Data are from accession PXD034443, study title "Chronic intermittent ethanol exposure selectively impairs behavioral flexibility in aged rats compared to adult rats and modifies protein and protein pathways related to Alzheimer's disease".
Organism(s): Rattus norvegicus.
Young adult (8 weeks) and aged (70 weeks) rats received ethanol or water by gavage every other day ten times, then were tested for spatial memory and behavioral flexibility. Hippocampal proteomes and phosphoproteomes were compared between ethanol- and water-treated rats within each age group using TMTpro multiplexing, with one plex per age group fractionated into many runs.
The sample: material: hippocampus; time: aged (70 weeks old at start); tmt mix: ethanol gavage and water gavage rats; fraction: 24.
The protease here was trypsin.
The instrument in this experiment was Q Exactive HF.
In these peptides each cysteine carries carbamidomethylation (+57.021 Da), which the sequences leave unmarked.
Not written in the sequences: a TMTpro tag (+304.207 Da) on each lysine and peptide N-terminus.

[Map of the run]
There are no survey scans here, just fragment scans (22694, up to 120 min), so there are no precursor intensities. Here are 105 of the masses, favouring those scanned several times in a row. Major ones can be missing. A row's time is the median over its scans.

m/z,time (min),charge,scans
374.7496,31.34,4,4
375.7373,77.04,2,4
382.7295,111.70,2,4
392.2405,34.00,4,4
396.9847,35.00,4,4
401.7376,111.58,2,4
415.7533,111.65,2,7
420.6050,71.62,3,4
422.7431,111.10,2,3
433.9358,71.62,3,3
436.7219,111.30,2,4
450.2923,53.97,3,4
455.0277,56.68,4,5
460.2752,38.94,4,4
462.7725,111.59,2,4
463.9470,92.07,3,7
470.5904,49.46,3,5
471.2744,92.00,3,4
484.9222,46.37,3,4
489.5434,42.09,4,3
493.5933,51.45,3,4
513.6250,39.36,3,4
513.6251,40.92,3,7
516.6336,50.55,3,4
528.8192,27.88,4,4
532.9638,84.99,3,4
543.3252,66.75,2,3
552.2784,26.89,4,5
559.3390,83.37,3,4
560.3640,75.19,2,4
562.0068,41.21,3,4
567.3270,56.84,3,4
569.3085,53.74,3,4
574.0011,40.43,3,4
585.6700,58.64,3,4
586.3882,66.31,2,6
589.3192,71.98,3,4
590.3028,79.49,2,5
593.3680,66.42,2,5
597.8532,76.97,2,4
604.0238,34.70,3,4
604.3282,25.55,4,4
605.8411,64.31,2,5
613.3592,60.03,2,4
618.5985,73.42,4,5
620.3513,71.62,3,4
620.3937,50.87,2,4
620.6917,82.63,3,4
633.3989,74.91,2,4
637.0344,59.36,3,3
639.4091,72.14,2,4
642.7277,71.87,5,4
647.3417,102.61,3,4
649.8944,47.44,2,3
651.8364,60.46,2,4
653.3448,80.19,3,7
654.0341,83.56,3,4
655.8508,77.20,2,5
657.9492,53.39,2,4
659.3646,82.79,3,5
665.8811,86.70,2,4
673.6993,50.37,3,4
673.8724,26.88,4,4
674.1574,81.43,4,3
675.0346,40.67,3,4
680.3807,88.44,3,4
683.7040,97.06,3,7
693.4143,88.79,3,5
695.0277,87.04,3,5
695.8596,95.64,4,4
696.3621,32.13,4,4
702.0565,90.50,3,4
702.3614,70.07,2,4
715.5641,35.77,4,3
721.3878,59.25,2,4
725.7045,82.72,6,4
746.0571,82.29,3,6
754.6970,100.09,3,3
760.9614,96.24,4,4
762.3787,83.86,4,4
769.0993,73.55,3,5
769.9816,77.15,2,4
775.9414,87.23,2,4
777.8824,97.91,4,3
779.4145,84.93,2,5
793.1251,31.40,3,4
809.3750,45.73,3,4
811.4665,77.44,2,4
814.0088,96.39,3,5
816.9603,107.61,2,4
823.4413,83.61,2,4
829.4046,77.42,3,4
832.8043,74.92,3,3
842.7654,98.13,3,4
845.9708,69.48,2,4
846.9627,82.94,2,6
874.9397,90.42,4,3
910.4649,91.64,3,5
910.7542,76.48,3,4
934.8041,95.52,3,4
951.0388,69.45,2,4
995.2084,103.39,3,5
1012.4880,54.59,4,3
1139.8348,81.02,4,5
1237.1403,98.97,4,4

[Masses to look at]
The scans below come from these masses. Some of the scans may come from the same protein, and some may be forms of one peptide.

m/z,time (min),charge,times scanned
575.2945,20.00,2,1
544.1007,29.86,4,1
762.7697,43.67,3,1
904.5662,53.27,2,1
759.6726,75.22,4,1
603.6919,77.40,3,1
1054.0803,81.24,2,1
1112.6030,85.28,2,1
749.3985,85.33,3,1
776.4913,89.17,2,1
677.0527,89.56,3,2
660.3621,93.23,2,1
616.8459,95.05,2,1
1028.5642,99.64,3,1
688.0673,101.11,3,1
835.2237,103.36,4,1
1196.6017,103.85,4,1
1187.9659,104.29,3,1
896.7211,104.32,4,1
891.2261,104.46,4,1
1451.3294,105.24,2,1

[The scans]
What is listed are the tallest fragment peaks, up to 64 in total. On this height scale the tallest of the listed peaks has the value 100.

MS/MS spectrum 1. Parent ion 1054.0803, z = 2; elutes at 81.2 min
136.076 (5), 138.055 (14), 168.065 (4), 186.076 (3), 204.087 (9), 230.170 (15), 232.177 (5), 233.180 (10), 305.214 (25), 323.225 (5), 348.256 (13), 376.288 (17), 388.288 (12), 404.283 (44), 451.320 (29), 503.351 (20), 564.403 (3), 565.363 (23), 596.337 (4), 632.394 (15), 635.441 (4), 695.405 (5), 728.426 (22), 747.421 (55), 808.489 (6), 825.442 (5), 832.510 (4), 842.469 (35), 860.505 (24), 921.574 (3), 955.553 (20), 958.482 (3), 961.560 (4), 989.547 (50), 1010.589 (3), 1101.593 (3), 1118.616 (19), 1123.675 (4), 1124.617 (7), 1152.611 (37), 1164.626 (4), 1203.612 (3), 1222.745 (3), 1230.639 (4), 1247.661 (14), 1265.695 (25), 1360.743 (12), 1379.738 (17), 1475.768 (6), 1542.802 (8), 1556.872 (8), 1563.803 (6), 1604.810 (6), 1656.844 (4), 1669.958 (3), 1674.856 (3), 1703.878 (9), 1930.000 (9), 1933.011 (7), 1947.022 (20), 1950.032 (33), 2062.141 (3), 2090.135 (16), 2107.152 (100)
Ranking: {"VVEDIEYLNYNK": "99%"}
Peak identities: 136.076 imm. Y | 305.214 whole tag | 376.288 a_1+ | 404.283 b_1+ | 451.320 y_1+ | 503.351 b_2+ | 565.363 y_2+ | 632.394 b_3+ | 728.426 y_3+ | 747.421 b_4+ | 825.442 y_4-NH3+ | 832.510 a_5+ | 842.469 y_4+ | 860.505 b_5+ | 955.553 y_5+ | 989.547 b_6+ | 1101.593 y_6-NH3+ | 1118.616 y_6+ | 1124.617 a_7+ | 1152.611 b_7+ | 1230.639 y_7-NH3+ | 1247.661 y_7+ | 1265.695 b_8+ | 1360.743 y_8+ | 1379.738 b_9+ | 1475.768 y_9+ | 1542.802 b_10+ | 1604.810 y_10+ | 1656.844 b_11+ | 1703.878 y_11+ | 2107.152 precursor+

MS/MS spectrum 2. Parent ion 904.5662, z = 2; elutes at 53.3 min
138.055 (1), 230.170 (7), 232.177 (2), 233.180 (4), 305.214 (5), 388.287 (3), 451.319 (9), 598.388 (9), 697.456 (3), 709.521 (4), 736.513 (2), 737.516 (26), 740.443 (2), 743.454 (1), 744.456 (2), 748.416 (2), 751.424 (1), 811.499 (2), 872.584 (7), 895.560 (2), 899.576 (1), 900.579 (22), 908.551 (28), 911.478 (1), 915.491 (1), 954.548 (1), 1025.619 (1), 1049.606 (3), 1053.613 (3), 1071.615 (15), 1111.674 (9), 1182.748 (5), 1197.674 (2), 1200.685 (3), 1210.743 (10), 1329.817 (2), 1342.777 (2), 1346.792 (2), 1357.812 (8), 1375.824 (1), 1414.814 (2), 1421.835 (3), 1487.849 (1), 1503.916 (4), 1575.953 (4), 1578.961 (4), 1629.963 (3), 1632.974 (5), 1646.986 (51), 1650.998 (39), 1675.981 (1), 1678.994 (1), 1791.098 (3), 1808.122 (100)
Ranking: {"KYPNVFK": "99%"}
Peak identities: 305.214 whole tag | 451.319 y_1+ | 598.388 y_2+ | 697.456 y_3+ | 709.521 a_1+ | 737.516 b_1+ | 811.499 y_4+ | 872.584 a_2+ | 895.560 precursor-H2O++ | 900.579 b_2+ | 908.551 y_5+ | 1071.615 y_6+ | 1111.674 b_4+ | 1182.748 a_5+ | 1210.743 b_5+ | 1329.817 a_6+ | 1357.812 b_6+ | 1808.122 precursor+

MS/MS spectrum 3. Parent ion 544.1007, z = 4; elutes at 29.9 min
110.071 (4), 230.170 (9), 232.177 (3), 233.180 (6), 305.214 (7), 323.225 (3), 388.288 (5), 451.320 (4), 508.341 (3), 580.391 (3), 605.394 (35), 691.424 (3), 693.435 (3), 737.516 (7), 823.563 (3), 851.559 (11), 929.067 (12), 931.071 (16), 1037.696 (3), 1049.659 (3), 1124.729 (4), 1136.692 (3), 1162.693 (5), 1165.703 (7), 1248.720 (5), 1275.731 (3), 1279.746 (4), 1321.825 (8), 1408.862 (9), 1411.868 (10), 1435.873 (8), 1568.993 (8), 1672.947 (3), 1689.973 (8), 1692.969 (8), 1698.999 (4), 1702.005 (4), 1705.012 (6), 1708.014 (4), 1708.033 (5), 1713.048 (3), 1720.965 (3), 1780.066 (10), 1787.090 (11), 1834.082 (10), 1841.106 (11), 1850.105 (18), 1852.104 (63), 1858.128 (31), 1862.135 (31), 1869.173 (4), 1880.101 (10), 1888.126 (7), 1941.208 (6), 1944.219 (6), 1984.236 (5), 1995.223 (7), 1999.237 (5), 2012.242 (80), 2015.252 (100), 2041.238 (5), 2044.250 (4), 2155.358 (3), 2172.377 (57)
Ranking: {"KNPTSKPGK": "90%"}
Peak identities: 305.214 whole tag | 451.320 y_1+ | 508.341 y_2+ | 605.394 y_3+ | 737.516 b_1+ | 823.563 a_2+ | 851.559 b_2+ | 1037.696 y_4+ | 1049.659 b_4+ | 1124.729 y_5+ | 1136.692 b_5+ | 1568.993 b_6+

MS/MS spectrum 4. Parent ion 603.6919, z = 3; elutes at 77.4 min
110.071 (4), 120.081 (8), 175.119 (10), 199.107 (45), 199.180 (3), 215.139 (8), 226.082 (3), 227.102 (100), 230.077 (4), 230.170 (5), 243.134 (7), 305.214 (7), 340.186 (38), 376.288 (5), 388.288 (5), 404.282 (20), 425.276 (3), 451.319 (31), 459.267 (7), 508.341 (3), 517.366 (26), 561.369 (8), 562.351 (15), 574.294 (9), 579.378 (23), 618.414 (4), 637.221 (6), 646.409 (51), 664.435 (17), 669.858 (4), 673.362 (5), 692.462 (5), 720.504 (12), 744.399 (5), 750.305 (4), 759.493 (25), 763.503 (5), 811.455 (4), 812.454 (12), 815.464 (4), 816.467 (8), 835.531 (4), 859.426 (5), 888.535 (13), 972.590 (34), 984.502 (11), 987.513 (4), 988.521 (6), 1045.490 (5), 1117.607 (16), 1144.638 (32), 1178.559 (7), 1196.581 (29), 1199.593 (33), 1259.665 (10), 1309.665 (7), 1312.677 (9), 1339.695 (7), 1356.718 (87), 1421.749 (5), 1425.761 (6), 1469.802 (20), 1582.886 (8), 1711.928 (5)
Ranking: {"VLELENDLQK": "99%"}
Peak identities: 305.214 whole tag | 376.288 a_1+ | 404.282 b_1+ | 451.319 y_1+ | 517.366 b_2+ | 561.369 y_2-H2O+ | 562.351 y_2-NH3+ | 579.378 y_2+ | 618.414 a_3+ | 646.409 b_3+ | 692.462 y_3+ | 759.493 b_4+ | 888.535 b_5+ | 1117.607 b_7+

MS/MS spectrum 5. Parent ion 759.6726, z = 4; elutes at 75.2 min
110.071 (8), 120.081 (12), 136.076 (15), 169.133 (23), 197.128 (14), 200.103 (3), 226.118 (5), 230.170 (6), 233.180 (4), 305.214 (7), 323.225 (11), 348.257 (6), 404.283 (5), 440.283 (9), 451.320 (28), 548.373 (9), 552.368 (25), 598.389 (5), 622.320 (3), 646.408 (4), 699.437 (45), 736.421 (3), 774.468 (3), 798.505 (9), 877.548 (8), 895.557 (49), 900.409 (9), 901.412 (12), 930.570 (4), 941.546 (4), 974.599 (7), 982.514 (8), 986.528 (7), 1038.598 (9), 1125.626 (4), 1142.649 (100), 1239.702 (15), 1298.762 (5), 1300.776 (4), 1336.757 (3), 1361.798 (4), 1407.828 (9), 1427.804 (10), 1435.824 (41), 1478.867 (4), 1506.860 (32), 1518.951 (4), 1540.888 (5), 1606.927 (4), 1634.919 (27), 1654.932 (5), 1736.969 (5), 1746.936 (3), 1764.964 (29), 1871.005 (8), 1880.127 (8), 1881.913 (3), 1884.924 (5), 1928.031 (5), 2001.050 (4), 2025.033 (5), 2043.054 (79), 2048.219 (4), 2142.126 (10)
Ranking: {"VIEQRPDPPVAQEYDVPVFTK": "99%"}
Peak identities: 120.081 imm. F | 136.076 imm. Y | 169.133 int(PV-CO) | 197.128 int(PV) | 200.103 int(AQ) | 305.214 whole tag | 404.283 b_1+ | 451.320 y_1+ | 552.368 y_2+ | 622.320 int(PPVAQE) | 646.408 b_3+ | 699.437 y_3+ | 774.468 b_4+ | 798.505 y_4+ | 877.548 y_5-H2O+ | 895.557 y_5+ | 930.570 b_5+ | 1125.626 b_7-NH3+ | 1142.649 b_7+ | 1239.702 b_8+ | 1336.757 b_9+ | 1407.828 a_10+ | 1435.824 b_10+ | 1478.867 a_11+ | 1506.860 b_11+ | 1606.927 a_12+ | 1634.919 b_12+ | 1746.936 b_13-NH3+ | 2025.033 b_15-NH3+

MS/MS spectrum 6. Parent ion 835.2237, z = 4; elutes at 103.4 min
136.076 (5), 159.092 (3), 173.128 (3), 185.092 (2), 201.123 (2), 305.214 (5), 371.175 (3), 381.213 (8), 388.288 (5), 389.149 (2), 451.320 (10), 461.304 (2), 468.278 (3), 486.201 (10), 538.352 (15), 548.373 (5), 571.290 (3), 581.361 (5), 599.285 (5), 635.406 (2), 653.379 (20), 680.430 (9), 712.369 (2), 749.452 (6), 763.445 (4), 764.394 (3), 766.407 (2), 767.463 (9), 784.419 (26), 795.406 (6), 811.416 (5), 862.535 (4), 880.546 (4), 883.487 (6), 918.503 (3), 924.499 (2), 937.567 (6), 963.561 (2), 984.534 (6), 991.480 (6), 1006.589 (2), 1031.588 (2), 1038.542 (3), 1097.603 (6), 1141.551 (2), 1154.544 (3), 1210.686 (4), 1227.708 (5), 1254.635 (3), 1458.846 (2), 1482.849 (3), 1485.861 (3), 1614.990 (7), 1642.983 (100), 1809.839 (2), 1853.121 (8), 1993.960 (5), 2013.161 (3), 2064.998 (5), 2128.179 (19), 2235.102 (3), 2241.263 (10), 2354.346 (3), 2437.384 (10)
Ranking: {"YLVSLGCIKPLCDLLTVMDSK": "99%"}
Peak identities: 136.076 imm. Y | 173.128 int(SL-CO) | 201.123 int(SL) | 305.214 whole tag | 371.175 int(PLC) | 389.149 int(LCD) | 451.320 y_1+ | 468.278 b_1+ | 486.201 int(PLCD) | 538.352 y_2+ | 581.361 b_2+ | 599.285 int(PLCDL) | 653.379 y_3+ | 680.430 b_3+ | 712.369 int(PLCDLL) | 749.452 b_4-H2O+ | 763.445 int(GCIK) | 766.407 y_4-H2O+ | 767.463 b_4+ | 784.419 y_4+ | 862.535 b_5-H2O+ | 880.546 b_5+ | 883.487 y_5+ | 937.567 b_6+ | 984.534 y_6+ | 1097.603 b_7+ | 1210.686 b_8+ | 1614.990 a_9+ | 1642.983 b_9+ | 1853.121 b_11+ | 2013.161 b_12+ | 2128.179 b_13+ | 2241.263 b_14+ | 2354.346 b_15+ | 2437.384 b_16-H2O+

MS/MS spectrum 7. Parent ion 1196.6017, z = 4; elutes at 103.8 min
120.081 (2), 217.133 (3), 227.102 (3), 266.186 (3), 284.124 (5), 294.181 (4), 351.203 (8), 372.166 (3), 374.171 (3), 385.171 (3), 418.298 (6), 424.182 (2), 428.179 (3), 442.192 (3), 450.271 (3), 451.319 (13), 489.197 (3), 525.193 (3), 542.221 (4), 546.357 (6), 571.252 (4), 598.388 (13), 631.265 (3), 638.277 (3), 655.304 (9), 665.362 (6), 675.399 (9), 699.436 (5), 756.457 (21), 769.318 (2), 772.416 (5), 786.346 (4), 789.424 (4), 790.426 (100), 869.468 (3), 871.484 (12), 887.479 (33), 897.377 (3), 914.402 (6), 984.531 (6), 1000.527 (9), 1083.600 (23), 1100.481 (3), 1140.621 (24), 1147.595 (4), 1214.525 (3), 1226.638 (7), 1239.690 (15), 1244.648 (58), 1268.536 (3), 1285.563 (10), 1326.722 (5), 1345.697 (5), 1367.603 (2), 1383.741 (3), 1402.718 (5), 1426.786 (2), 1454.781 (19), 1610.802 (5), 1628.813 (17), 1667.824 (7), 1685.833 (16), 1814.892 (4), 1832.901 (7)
Ranking: {"LQEDPPVGVSGAPSENNIMQWNAVIFGPEGTPFEDGTFK": "99%"}
Peak identities: 120.081 imm. F | 227.102 int(PE) | 284.124 int(GPE) | 294.181 int(PPV) | 351.203 int(PPVG) | 372.166 int(WNA) | 374.171 int(PFE) | 385.171 int(APSE) | 418.298 b_1+ | 428.179 int(PSEN) | 450.271 int(PPVGV) | 451.319 y_1+ | 489.197 int(PFED) | 542.221 int(PSENN) | 546.357 b_2+ | 598.388 y_2+ | 655.304 int(PSENNI) | 675.399 b_3+ | 699.436 y_3+ | 756.457 y_4+ | 772.416 b_4-H2O+ | 790.426 b_4+ | 869.468 b_5-H2O+ | 871.484 y_5+ | 887.479 b_5+ | 984.531 b_6+ | 1000.527 y_6+ | 1083.600 b_7+ | 1140.621 b_8+ | 1147.595 y_7+ | 1226.638 y_8-H2O+ | 1239.690 b_9+ | 1244.648 y_8+ | 1326.722 b_10+ | 1345.697 y_9+ | 1383.741 b_11+ | 1402.718 y_10+ | 1426.786 a_12+ | 1454.781 b_12+ | 1610.802 y_12-H2O+ | 1628.813 y_12+ | 1667.824 y_13-H2O+ | 1685.833 y_13+ | 1814.892 y_14-H2O+ | 1832.901 y_14+

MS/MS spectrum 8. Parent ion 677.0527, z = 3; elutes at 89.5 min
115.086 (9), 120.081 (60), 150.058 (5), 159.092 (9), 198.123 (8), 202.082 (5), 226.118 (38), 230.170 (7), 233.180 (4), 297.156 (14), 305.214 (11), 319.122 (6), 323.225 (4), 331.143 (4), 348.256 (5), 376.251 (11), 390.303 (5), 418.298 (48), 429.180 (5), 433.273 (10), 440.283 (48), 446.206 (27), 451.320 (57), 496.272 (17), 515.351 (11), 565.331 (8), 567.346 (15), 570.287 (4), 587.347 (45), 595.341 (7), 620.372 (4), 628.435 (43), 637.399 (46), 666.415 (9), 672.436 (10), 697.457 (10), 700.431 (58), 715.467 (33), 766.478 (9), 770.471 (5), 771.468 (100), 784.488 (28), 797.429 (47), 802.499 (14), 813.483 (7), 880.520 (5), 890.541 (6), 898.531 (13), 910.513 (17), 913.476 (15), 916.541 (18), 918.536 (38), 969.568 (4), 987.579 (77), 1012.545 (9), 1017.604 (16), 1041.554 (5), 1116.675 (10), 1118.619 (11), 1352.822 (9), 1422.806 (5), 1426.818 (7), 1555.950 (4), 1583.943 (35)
Ranking: {"LPLSSNAMLCWK selected as M+1": "90%"}
Peak identities: 159.092 imm. W | 202.082 int(SN) | 305.214 whole tag | 390.303 a_1+ | 418.298 b_1+ | 451.320 y_1+ | 515.351 b_2+ | 570.287 int(PLSSNA) | 620.372 y_2-NH3+ | 628.435 b_3+ | 637.399 y_2+ | 697.457 b_4-H2O+ | 715.467 b_4+ | 784.488 b_5-H2O+ | 797.429 y_3+ | 802.499 b_5+ | 898.531 b_6-H2O+ | 910.513 y_4+ | 916.541 b_6+ | 969.568 b_7-H2O+ | 987.579 b_7+ | 1041.554 y_5+ | 1118.619 b_8+

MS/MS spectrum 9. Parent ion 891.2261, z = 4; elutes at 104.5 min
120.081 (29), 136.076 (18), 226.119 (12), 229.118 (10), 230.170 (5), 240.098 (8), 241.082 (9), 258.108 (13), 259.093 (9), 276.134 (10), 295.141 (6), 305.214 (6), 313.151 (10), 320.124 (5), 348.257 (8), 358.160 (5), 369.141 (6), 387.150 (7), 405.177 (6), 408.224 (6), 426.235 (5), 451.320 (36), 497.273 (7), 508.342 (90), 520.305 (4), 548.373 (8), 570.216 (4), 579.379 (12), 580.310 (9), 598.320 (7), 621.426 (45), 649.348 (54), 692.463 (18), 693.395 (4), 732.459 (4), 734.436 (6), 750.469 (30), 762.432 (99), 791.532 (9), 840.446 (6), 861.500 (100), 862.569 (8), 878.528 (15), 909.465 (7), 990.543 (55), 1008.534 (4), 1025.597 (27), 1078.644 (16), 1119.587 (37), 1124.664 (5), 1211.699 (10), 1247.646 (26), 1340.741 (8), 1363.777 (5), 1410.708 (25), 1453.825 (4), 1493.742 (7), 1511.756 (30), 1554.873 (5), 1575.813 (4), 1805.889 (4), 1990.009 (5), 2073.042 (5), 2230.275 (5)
Ranking: {"TNEIVEEQYTPQSLATLESVFQELGK": "99%"}
Peak identities: 120.081 imm. F | 136.076 imm. Y | 226.119 int(PQ) | 229.118 int(VE) | 240.098 int(EQ-H2O) | 241.082 int(EE-H2O) | 258.108 int(EQ) | 259.093 int(EE) | 276.134 int(FQ) | 295.141 int(PQS-H2O) | 305.214 whole tag | 313.151 int(PQS) | 358.160 int(VEE) | 369.141 int(EEQ-H2O) | 387.150 int(EEQ) | 405.177 int(FQE) | 426.235 int(PQSL) | 451.320 y_1+ | 497.273 int(PQSLA) | 508.342 y_2+ | 520.305 b_2+ | 598.320 int(PQSLAT) | 621.426 y_3+ | 649.348 b_3+ | 732.459 y_4-H2O+ | 734.436 a_4+ | 750.469 y_4+ | 762.432 b_4+ | 861.500 b_5+ | 878.528 y_5+ | 990.543 b_6+ | 1025.597 y_6+ | 1119.587 b_7+ | 1124.664 y_7+ | 1211.699 y_8+ | 1247.646 b_8+ | 1340.741 y_9+ | 1410.708 b_9+ | 1453.825 y_10+ | 1493.742 b_10-H2O+ | 1511.756 b_10+ | 1554.873 y_11+ | 1805.889 b_13-H2O+ | 1990.009 b_15-H2O+

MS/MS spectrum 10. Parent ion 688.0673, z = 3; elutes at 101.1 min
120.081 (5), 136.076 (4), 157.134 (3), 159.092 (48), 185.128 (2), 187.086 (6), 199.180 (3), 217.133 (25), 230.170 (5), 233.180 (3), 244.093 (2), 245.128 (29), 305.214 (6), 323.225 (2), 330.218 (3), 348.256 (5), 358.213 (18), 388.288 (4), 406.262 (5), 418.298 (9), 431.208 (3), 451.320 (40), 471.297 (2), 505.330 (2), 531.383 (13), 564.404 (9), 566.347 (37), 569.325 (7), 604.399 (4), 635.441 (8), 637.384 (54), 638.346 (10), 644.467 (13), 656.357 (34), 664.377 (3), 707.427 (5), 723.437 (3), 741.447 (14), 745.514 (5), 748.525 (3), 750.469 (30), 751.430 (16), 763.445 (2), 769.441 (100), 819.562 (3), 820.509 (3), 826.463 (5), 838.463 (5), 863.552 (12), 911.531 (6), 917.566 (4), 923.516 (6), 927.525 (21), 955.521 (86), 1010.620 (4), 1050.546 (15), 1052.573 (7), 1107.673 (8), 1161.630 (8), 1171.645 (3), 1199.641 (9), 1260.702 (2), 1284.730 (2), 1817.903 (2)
Ranking: {"TYSLWPFLLADK": "99%"}
Peak identities: 120.081 imm. F | 136.076 imm. Y | 157.134 int(LA-CO) | 159.092 imm. W | 185.128 int(LA) | 217.133 int(PF-CO) | 245.128 int(PF) | 305.214 whole tag | 358.213 int(PFL) | 406.262 b_1+ | 431.208 int(WPF) | 451.320 y_1+ | 471.297 int(PFLL) | 566.347 y_2+ | 569.325 b_2+ | 637.384 y_3+ | 638.346 b_3-H2O+ | 656.357 b_3+ | 741.447 a_4+ | 750.469 y_4+ | 751.430 b_4-H2O+ | 769.441 b_4+ | 863.552 y_5+ | 927.525 a_5+ | 955.521 b_5+ | 1010.620 y_6+ | 1052.573 b_6+ | 1107.673 y_7+ | 1171.645 a_7+ | 1199.641 b_7+

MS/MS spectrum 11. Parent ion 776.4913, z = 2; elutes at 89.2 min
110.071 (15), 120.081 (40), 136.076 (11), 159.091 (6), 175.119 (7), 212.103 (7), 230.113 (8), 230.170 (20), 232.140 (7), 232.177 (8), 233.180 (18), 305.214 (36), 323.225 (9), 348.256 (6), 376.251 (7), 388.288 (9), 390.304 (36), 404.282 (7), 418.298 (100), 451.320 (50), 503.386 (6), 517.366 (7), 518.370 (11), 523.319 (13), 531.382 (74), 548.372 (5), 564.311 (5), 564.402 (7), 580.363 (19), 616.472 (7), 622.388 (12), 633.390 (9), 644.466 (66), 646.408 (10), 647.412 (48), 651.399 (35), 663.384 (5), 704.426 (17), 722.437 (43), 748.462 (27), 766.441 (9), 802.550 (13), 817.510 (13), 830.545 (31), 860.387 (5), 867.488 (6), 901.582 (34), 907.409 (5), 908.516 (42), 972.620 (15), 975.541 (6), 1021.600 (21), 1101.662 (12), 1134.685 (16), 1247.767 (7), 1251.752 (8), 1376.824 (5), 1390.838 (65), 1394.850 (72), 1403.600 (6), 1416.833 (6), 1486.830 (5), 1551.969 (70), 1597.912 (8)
Ranking: {"LLLWAAEK": "99%"}
Peak identities: 159.091 imm. W | 305.214 whole tag | 390.304 a_1+ | 418.298 b_1+ | 451.320 y_1+ | 503.386 a_2+ | 531.382 b_2+ | 580.363 y_2+ | 616.472 a_3+ | 633.390 y_3-H2O+ | 644.466 b_3+ | 651.399 y_3+ | 704.426 y_4-H2O+ | 722.437 y_4+ | 802.550 a_4+ | 830.545 b_4+ | 901.582 b_5+ | 908.516 y_5+ | 972.620 b_6+ | 1021.600 y_6+ | 1101.662 b_7+ | 1134.685 y_7+ | 1551.969 precursor+

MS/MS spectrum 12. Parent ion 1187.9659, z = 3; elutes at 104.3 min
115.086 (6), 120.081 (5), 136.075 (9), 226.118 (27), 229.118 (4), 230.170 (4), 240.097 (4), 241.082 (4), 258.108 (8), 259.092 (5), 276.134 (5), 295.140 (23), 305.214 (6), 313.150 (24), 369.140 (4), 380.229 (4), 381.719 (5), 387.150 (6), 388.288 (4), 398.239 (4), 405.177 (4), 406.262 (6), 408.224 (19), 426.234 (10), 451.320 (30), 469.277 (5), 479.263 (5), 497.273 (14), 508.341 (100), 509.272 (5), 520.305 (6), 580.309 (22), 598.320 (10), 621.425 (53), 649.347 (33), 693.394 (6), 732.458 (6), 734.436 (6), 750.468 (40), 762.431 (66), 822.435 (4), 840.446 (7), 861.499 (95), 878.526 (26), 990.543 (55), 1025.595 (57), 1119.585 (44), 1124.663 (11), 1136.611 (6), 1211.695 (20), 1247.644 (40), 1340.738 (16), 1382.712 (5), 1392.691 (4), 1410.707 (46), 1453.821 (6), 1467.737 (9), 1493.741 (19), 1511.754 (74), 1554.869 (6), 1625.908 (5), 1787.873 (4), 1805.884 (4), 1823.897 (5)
The same neutral mass as scan 9, at another charge and at about the same time. The peaks in common include that scan's y_4+, y_5+, y_6+, y_7+, y_8+, y_9+, y_10+ and y_11+.
Ranking: {"TNEIVEEQYTPQSLATLESVFQELGK": "99%"}
Peak identities: 120.081 imm. F | 136.075 imm. Y | 226.118 int(PQ) | 229.118 int(VE) | 240.097 int(EQ-H2O) | 241.082 int(EE-H2O) | 258.108 int(EQ) | 259.092 int(EE) | 276.134 int(FQ) | 295.140 int(PQS-H2O) | 305.214 whole tag | 313.150 int(PQS) | 369.140 int(EEQ-H2O) | 387.150 int(EEQ) | 405.177 int(FQE) | 406.262 b_1+ | 426.234 int(PQSL) | 451.320 y_1+ | 497.273 int(PQSLA) | 508.341 y_2+ | 520.305 b_2+ | 598.320 int(PQSLAT) | 621.425 y_3+ | 649.347 b_3+ | 732.458 y_4-H2O+ | 734.436 a_4+ | 750.468 y_4+ | 762.431 b_4+ | 861.499 b_5+ | 878.526 y_5+ | 990.543 b_6+ | 1025.595 y_6+ | 1119.585 b_7+ | 1124.663 y_7+ | 1211.695 y_8+ | 1247.644 b_8+ | 1340.738 y_9+ | 1382.712 a_9+ | 1392.691 b_9-H2O+ | 1410.707 b_9+ | 1453.821 y_10+ | 1493.741 b_10-H2O+ | 1511.754 b_10+ | 1554.869 y_11+ | 1625.908 y_12+ | 1805.884 b_13-H2O+ | 1823.897 b_13+

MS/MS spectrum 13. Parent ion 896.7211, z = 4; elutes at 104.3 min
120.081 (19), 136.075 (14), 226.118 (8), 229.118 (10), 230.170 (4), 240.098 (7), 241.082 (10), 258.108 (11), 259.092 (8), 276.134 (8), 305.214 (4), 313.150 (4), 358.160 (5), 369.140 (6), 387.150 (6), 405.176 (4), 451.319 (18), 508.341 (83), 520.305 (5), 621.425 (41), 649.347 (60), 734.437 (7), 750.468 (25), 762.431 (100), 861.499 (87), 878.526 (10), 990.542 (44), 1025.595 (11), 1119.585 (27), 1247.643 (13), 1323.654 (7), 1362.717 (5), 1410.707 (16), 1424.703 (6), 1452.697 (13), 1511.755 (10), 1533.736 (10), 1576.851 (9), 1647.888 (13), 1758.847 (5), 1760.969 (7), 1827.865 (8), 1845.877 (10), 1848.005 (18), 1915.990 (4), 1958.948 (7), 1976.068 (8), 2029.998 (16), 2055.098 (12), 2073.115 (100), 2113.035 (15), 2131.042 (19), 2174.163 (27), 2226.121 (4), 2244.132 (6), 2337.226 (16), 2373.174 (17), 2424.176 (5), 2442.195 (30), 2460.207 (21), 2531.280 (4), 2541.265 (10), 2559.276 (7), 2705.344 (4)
Against scan 12, this peptide measures about 21.98 Da heavier. Recurring here: scan 12's b_9+, b_10+, y_1+, y_2+, y_3+, y_4+, y_5+ and y_6+. Shifted by that mass: scan 12's y_9+ to 1362.717, y_11+ to 1576.851, y_12+ to 1647.888.
Ranking: {"TNEIVEEQYTPQSLATLESVFQELGK and a sodium ion in place of a proton (+21.982 Da), position not fixed by the fragments": "90%"}
Peak identities: 120.081 imm. F | 136.075 imm. Y | 226.118 int(PQ) | 229.118 int(VE) | 240.098 int(EQ-H2O) | 241.082 int(EE-H2O) | 258.108 int(EQ) | 259.092 int(EE) | 276.134 int(FQ) | 305.214 whole tag | 313.150 int(PQS) | 358.160 int(VEE) | 369.140 int(EEQ-H2O) | 387.150 int(EEQ) | 405.176 int(FQE) | 451.319 y_1+ | 508.341 y_2+ | 520.305 b_2+ | 621.425 y_3+ | 649.347 b_3+ | 734.437 a_4+ | 750.468 y_4+ | 762.431 b_4+ | 861.499 b_5+ | 878.526 y_5+ | 990.542 b_6+ | 1025.595 y_6+ | 1119.585 b_7+ | 1247.643 b_8+ | 1362.717 y_9+ | 1410.707 b_9+ | 1511.755 b_10+ | 1576.851 y_11+ | 1647.888 y_12+ | 1760.969 y_13+ | 1848.005 y_14+ | 1976.068 y_15+ | 2055.098 y_16-H2O+ | 2073.115 y_16+ | 2174.163 y_17+ | 2337.226 y_18+ | 2373.174 b_18+ | 2442.195 b_19-H2O+ | 2460.207 b_19+ | 2531.280 a_20+ | 2541.265 b_20-H2O+ | 2559.276 b_20+ | 2705.344 y_21-H2O+

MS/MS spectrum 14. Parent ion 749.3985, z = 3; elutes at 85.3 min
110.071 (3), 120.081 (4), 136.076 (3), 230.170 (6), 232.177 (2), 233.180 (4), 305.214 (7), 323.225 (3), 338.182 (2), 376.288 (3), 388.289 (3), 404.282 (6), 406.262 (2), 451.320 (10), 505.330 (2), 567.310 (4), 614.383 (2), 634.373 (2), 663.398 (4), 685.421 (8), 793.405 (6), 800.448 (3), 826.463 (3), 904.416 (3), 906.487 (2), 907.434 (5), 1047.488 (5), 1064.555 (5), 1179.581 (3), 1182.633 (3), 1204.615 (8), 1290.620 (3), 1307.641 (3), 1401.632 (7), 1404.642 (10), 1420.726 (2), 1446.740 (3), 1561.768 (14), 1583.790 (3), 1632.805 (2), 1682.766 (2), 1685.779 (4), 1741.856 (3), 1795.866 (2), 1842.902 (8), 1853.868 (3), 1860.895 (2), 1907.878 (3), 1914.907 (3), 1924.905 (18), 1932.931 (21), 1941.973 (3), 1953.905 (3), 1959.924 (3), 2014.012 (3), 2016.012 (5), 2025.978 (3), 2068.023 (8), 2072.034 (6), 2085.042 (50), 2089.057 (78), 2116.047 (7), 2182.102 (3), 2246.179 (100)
Ranking: {"VTSAYLQDIEDAYK with a sodium ion in place of a proton (+21.982 Da) (unlocalised)": "90%"}
Peak identities: 136.076 imm. Y | 305.214 whole tag | 376.288 a_1+ | 404.282 b_1+ | 451.320 y_1+ | 505.330 b_2+ | 614.383 y_2+ | 663.398 b_4+ | 685.421 y_3+ | 800.448 y_4+ | 826.463 b_5+ | 1179.581 y_7+ | 1204.615 b_8+ | 1290.620 y_8-NH3+ | 1307.641 y_8+ | 1420.726 y_9+ | 1446.740 b_10+ | 1561.768 b_11+ | 1583.790 y_10+ | 1632.805 b_12+ | 1741.856 y_12+ | 1795.866 b_13+ | 1842.902 y_13+ | 2246.179 precursor+

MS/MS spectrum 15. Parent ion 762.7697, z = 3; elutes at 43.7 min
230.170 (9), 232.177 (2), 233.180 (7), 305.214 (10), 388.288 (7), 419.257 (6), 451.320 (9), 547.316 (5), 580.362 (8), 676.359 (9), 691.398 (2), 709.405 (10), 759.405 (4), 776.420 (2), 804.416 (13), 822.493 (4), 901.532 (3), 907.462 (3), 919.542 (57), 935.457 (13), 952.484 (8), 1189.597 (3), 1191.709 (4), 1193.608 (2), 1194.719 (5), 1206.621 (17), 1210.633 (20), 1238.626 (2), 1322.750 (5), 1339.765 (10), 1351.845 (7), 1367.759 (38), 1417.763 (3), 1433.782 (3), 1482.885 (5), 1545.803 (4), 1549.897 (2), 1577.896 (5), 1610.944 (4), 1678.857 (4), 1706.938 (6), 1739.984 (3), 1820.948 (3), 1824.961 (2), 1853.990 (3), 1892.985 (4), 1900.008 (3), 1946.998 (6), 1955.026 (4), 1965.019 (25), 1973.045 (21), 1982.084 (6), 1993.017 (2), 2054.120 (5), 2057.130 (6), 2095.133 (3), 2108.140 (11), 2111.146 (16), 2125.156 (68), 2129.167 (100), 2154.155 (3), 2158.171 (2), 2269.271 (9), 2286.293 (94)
Ranking: {"NQEQMKPLEEK": "99%"}
Peak identities: 305.214 whole tag | 419.257 b_1+ | 451.320 y_1+ | 547.316 b_2+ | 580.362 y_2+ | 676.359 b_3+ | 691.398 y_3-H2O+ | 709.405 y_3+ | 776.420 a_4+ | 804.416 b_4+ | 822.493 y_4+ | 901.532 y_5-H2O+ | 907.462 a_5+ | 919.542 y_5+ | 935.457 b_5+ | 1339.765 a_6+ | 1351.845 y_6+ | 1367.759 b_6+ | 1482.885 y_7+ | 1549.897 a_8+ | 1577.896 b_8+ | 1610.944 y_8+ | 1706.938 b_9+ | 1739.984 y_9+ | 2286.293 precursor+

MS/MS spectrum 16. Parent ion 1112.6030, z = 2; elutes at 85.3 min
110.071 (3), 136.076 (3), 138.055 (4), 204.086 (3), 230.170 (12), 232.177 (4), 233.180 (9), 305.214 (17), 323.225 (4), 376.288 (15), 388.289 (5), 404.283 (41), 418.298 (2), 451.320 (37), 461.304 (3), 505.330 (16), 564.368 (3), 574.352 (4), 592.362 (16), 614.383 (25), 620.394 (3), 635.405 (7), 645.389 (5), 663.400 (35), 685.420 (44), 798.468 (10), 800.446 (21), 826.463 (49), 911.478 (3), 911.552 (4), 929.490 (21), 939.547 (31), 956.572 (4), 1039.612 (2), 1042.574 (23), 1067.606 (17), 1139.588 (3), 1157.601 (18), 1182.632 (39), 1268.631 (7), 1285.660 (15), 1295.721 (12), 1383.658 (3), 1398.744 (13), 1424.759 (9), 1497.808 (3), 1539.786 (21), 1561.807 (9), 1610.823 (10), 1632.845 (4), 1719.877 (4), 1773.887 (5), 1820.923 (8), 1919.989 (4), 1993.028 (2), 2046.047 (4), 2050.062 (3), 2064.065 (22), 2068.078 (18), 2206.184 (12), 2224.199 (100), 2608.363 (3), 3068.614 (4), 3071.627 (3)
Against scan 14, this peptide measures about 21.98 Da lighter. The peaks in common include scan 14's b_1+, b_2+, b_4+, b_5+, y_1+, y_2+, y_3+ and y_4+. Moved by the same mass: scan 14's b_8+ to 1182.632, b_10+ to 1424.759, b_11+ to 1539.786, b_12+ to 1610.823, b_13+ to 1773.887.
Ranking: {"VTSAYLQDIEDAYK": "99%"}
Peak identities: 136.076 imm. Y | 305.214 whole tag | 376.288 a_1+ | 404.283 b_1+ | 451.320 y_1+ | 505.330 b_2+ | 564.368 a_3+ | 574.352 b_3-H2O+ | 592.362 b_3+ | 614.383 y_2+ | 635.405 a_4+ | 645.389 b_4-H2O+ | 663.400 b_4+ | 685.420 y_3+ | 798.468 a_5+ | 800.446 y_4+ | 826.463 b_5+ | 911.478 y_5-H2O+ | 911.552 a_6+ | 929.490 y_5+ | 939.547 b_6+ | 1039.612 a_7+ | 1042.574 y_6+ | 1067.606 b_7+ | 1139.588 y_7-H2O+ | 1157.601 y_7+ | 1182.632 b_8+ | 1268.631 y_8-NH3+ | 1285.660 y_8+ | 1295.721 b_9+ | 1398.744 y_9+ | 1424.759 b_10+ | 1539.786 b_11+ | 1561.807 y_10+ | 1610.823 b_12+ | 1632.845 y_11+ | 1719.877 y_12+ | 1773.887 b_13+ | 1820.923 y_13+ | 2224.199 precursor+

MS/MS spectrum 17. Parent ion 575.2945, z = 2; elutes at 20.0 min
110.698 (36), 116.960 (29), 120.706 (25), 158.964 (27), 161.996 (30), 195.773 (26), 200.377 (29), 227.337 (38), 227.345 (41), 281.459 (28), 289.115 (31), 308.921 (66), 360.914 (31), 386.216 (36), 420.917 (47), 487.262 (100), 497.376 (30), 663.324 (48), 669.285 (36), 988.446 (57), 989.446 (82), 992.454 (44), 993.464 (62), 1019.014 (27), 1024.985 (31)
Ranking: {"NEDTPNR": "85%"}
Peak identities: 386.216 y_3+ | 487.262 y_4+ | 663.324 b_3+

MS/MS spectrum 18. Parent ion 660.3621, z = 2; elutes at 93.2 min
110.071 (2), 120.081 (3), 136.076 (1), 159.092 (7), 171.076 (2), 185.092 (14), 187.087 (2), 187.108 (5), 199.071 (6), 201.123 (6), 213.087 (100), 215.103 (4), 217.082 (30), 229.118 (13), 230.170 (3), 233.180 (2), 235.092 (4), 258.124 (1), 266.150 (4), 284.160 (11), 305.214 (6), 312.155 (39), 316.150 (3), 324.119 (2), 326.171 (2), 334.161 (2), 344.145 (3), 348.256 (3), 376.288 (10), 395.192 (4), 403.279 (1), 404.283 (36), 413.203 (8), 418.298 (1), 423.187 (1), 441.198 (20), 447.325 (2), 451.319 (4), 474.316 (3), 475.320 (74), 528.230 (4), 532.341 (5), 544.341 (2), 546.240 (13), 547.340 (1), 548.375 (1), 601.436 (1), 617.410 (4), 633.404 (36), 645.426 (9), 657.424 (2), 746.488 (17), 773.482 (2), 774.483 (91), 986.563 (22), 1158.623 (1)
Ranking: {"VAWIPDVES": "98%"}
Peak identities: 159.092 imm. W | 185.092 int(PD-CO) | 187.108 int(DV-CO) | 201.123 int(VE-CO) | 213.087 int(PD) | 215.103 int(DV) | 217.082 y_2-H2O+ | 229.118 int(VE) | 235.092 y_2+ | 258.124 int(AW) | 305.214 whole tag | 312.155 int(PDV) | 316.150 y_3-H2O+ | 326.171 int(IPD) | 334.161 y_3+ | 344.145 int(DVE) | 376.288 a_1+ | 404.283 b_1+ | 441.198 int(PDVE) | 447.325 a_2+ | 475.320 b_2+ | 528.230 y_5-H2O+ | 546.240 y_5+ | 633.404 a_3+ | 746.488 a_4+ | 774.483 b_4+ | 986.563 b_6+

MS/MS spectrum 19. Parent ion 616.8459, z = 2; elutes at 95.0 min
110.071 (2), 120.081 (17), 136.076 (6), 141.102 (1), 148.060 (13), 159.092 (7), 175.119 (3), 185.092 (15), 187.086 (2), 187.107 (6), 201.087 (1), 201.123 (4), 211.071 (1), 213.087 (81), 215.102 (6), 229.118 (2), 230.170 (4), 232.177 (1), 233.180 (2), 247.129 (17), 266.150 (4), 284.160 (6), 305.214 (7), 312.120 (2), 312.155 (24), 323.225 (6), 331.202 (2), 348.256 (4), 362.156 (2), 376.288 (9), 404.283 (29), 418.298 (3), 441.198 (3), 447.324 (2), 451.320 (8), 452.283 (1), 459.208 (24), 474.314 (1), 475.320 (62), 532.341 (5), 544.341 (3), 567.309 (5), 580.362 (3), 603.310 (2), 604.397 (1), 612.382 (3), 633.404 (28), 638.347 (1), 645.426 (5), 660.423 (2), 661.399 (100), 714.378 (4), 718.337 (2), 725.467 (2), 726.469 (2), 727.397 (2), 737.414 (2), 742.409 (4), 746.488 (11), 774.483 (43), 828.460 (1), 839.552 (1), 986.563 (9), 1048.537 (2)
Compared with scan 18, the neutral mass is about 87.03 Da lighter. Recurring here: scan 18's b_1+, b_2+, b_4+ and b_6+. Moved by the same mass: that scan's y_2+ to 148.060 (y_1+ here), y_3+ to 247.129 (y_2+ here), y_5+ to 459.208 (y_4+ here).
Ranking: {"VAWIPDVE": "99%"}
Peak identities: 148.060 y_1+ | 159.092 imm. W | 185.092 int(PD-CO) | 187.107 int(DV-CO) | 213.087 int(PD) | 215.102 int(DV) | 229.118 y_2-H2O+ | 247.129 y_2+ | 305.214 whole tag | 312.155 int(PDV) | 362.156 y_3+ | 376.288 a_1+ | 404.283 b_1+ | 441.198 y_4-H2O+ | 447.324 a_2+ | 459.208 y_4+ | 475.320 b_2+ | 633.404 a_3+ | 661.399 b_3+ | 746.488 a_4+ | 774.483 b_4+ | 986.563 b_6+

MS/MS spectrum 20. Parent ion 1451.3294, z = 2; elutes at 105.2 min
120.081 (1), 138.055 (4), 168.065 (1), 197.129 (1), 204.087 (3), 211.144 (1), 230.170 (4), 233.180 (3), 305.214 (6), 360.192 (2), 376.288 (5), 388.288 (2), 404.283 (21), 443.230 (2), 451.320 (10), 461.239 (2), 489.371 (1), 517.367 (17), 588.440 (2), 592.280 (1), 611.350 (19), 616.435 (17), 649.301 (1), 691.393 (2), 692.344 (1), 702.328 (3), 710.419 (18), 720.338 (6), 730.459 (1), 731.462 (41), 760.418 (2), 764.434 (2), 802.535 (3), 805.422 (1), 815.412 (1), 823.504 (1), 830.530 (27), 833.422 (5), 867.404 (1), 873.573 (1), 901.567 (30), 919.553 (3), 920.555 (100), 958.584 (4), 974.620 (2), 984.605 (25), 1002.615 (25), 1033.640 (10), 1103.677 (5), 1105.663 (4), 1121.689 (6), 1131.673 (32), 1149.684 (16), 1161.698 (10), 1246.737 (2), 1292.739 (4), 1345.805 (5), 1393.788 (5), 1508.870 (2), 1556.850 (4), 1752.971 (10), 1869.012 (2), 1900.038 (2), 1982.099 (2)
Ranking: {"VLVDVATFPVYTMGAIPIVCK": "99%"}
Peak identities: 120.081 imm. F | 197.129 int(PV) | 211.144 int(IP) | 305.214 whole tag | 360.192 int(PVY) | 376.288 a_1+ | 404.283 b_1+ | 451.320 y_1+ | 461.239 int(PVYT) | 489.371 a_2+ | 517.367 b_2+ | 588.440 a_3+ | 592.280 int(PVYTM) | 611.350 y_2+ | 616.435 b_3+ | 649.301 int(PVYTMG) | 710.419 y_3+ | 731.462 b_4+ | 802.535 a_5+ | 823.504 y_4+ | 830.530 b_5+ | 873.573 a_6+ | 901.567 b_6+ | 920.555 y_5+ | 974.620 a_7+ | 984.605 b_7-H2O+ | 1002.615 b_7+ | 1033.640 y_6+ | 1121.689 a_8+ | 1131.673 b_8-H2O+ | 1149.684 b_8+ | 1161.698 y_8+ | 1246.737 b_9+ | 1292.739 y_9+ | 1345.805 b_10+ | 1393.788 y_10+ | 1508.870 b_11+ | 1556.850 y_11+ | 1752.971 y_13+ | 1869.012 b_15+ | 1900.038 y_14+ | 1982.099 b_16+

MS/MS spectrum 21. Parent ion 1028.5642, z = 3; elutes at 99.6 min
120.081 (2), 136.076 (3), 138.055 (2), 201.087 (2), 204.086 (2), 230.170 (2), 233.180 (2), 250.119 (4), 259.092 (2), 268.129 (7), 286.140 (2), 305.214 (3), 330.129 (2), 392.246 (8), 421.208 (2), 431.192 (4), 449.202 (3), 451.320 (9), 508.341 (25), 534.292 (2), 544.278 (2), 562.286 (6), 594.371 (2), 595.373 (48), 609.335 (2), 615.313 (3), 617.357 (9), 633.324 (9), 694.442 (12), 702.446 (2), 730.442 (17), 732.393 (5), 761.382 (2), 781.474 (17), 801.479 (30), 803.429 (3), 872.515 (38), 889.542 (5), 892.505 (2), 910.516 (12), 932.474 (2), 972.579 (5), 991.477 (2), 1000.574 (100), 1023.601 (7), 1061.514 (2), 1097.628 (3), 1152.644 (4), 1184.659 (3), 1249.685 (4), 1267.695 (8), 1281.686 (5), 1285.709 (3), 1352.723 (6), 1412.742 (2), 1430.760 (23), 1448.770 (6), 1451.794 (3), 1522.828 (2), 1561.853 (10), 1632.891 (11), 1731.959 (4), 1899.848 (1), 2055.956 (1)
Ranking: {"SPQLAAQPSTYLAVAEELESVSGK": "99%"}
Peak identities: 136.076 imm. Y | 201.087 int(AE) | 259.092 int(EE) | 268.129 int(PST-H2O) | 286.140 int(PST) | 305.214 whole tag | 330.129 int(AEE) | 392.246 b_1+ | 449.202 int(PSTY) | 451.320 y_1+ | 508.341 y_2+ | 562.286 int(PSTYL) | 595.373 y_3+ | 609.335 int(PQLAAQ) | 617.357 b_3+ | 633.324 int(PSTYLA) | 694.442 y_4+ | 702.446 a_4+ | 730.442 b_4+ | 781.474 y_5+ | 801.479 b_5+ | 872.515 b_6+ | 892.505 y_6-H2O+ | 910.516 y_6+ | 972.579 a_7+ | 1000.574 b_7+ | 1023.601 y_7+ | 1097.628 b_8+ | 1152.644 y_8+ | 1184.659 b_9+ | 1267.695 b_10-H2O+ | 1281.686 y_9+ | 1285.709 b_10+ | 1352.723 y_10+ | 1430.760 b_11-H2O+ | 1448.770 b_11+ | 1451.794 y_11+ | 1522.828 y_12+ | 1561.853 b_12+ | 1632.891 b_13+ | 1731.959 b_14+

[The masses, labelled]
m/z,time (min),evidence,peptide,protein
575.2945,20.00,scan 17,NEDTPNR,Scg2
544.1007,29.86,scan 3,KNPTSKPGK,Trpv2
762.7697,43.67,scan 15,NQEQMKPLEEK,Psmc1
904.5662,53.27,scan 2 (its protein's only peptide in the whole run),KYPNVFK,Ahcyl1 (rests on one peptide)
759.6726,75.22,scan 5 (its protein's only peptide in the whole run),VIEQRPDPPVAQEYDVPVFTK,Nprl2 (rests on one peptide)
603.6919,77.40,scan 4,VLELENDLQK,Hip1
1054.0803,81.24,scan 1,VVEDIEYLNYNK,Ndufa10
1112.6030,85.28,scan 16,VTSAYLQDIEDAYK,Ndufa10
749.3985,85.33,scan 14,VTSAYLQDIEDAYK with a sodium ion in place of a proton (+21.982 Da); the site is not settled,Ndufa10
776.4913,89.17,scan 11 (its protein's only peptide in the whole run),LLLWAAEK,Ankrd49 (rests on one peptide)
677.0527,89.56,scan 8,LPLSSNAMLCWK selected as M+1,Hip1
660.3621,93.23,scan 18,VAWIPDVES,Scg2
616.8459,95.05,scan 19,VAWIPDVE,Scg2
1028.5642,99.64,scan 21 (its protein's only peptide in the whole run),SPQLAAQPSTYLAVAEELESVSGK,Rdh13 (rests on one peptide)
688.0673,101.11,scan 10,TYSLWPFLLADK,Mtmr6
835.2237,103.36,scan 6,YLVSLGCIKPLCDLLTVMDSK,Kpna6
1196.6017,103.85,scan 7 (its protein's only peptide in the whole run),LQEDPPVGVSGAPSENNIMQWNAVIFGPEGTPFEDGTFK,Ube2b (rests on one peptide)
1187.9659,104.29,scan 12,TNEIVEEQYTPQSLATLESVFQELGK,Scg2
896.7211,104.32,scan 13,"TNEIVEEQYTPQSLATLESVFQELGK plus a sodium ion in place of a proton (+21.982 Da), site not determined",Scg2
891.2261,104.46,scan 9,TNEIVEEQYTPQSLATLESVFQELGK,Scg2
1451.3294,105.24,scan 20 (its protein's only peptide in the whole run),VLVDVATFPVYTMGAIPIVCK,Endod1 (rests on one peptide)

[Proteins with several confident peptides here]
- Scans 1, 14 and 16: 2 peptides of NADH dehydrogenase [ubiquinone] 1 alpha subcomplex subunit 10, mitochondrial (Ndufa10, Q561S0). These scans cover residues 229-242 and 269-280 of its 355 residues.
- Scans 4 and 8: 2 peptides of Huntingtin interacting protein 1 (Hip1, A0ABK0LGQ7). These scans cover residues 94-105 and 999-1008 of its 1049 residues.
- Scans 9, 12, 13, 17, 18 and 19: 4 peptides of Secretogranin-2 (Scg2, P10362). These scans cover residues 184-209, 483-491 and 578-584 of its 619 residues.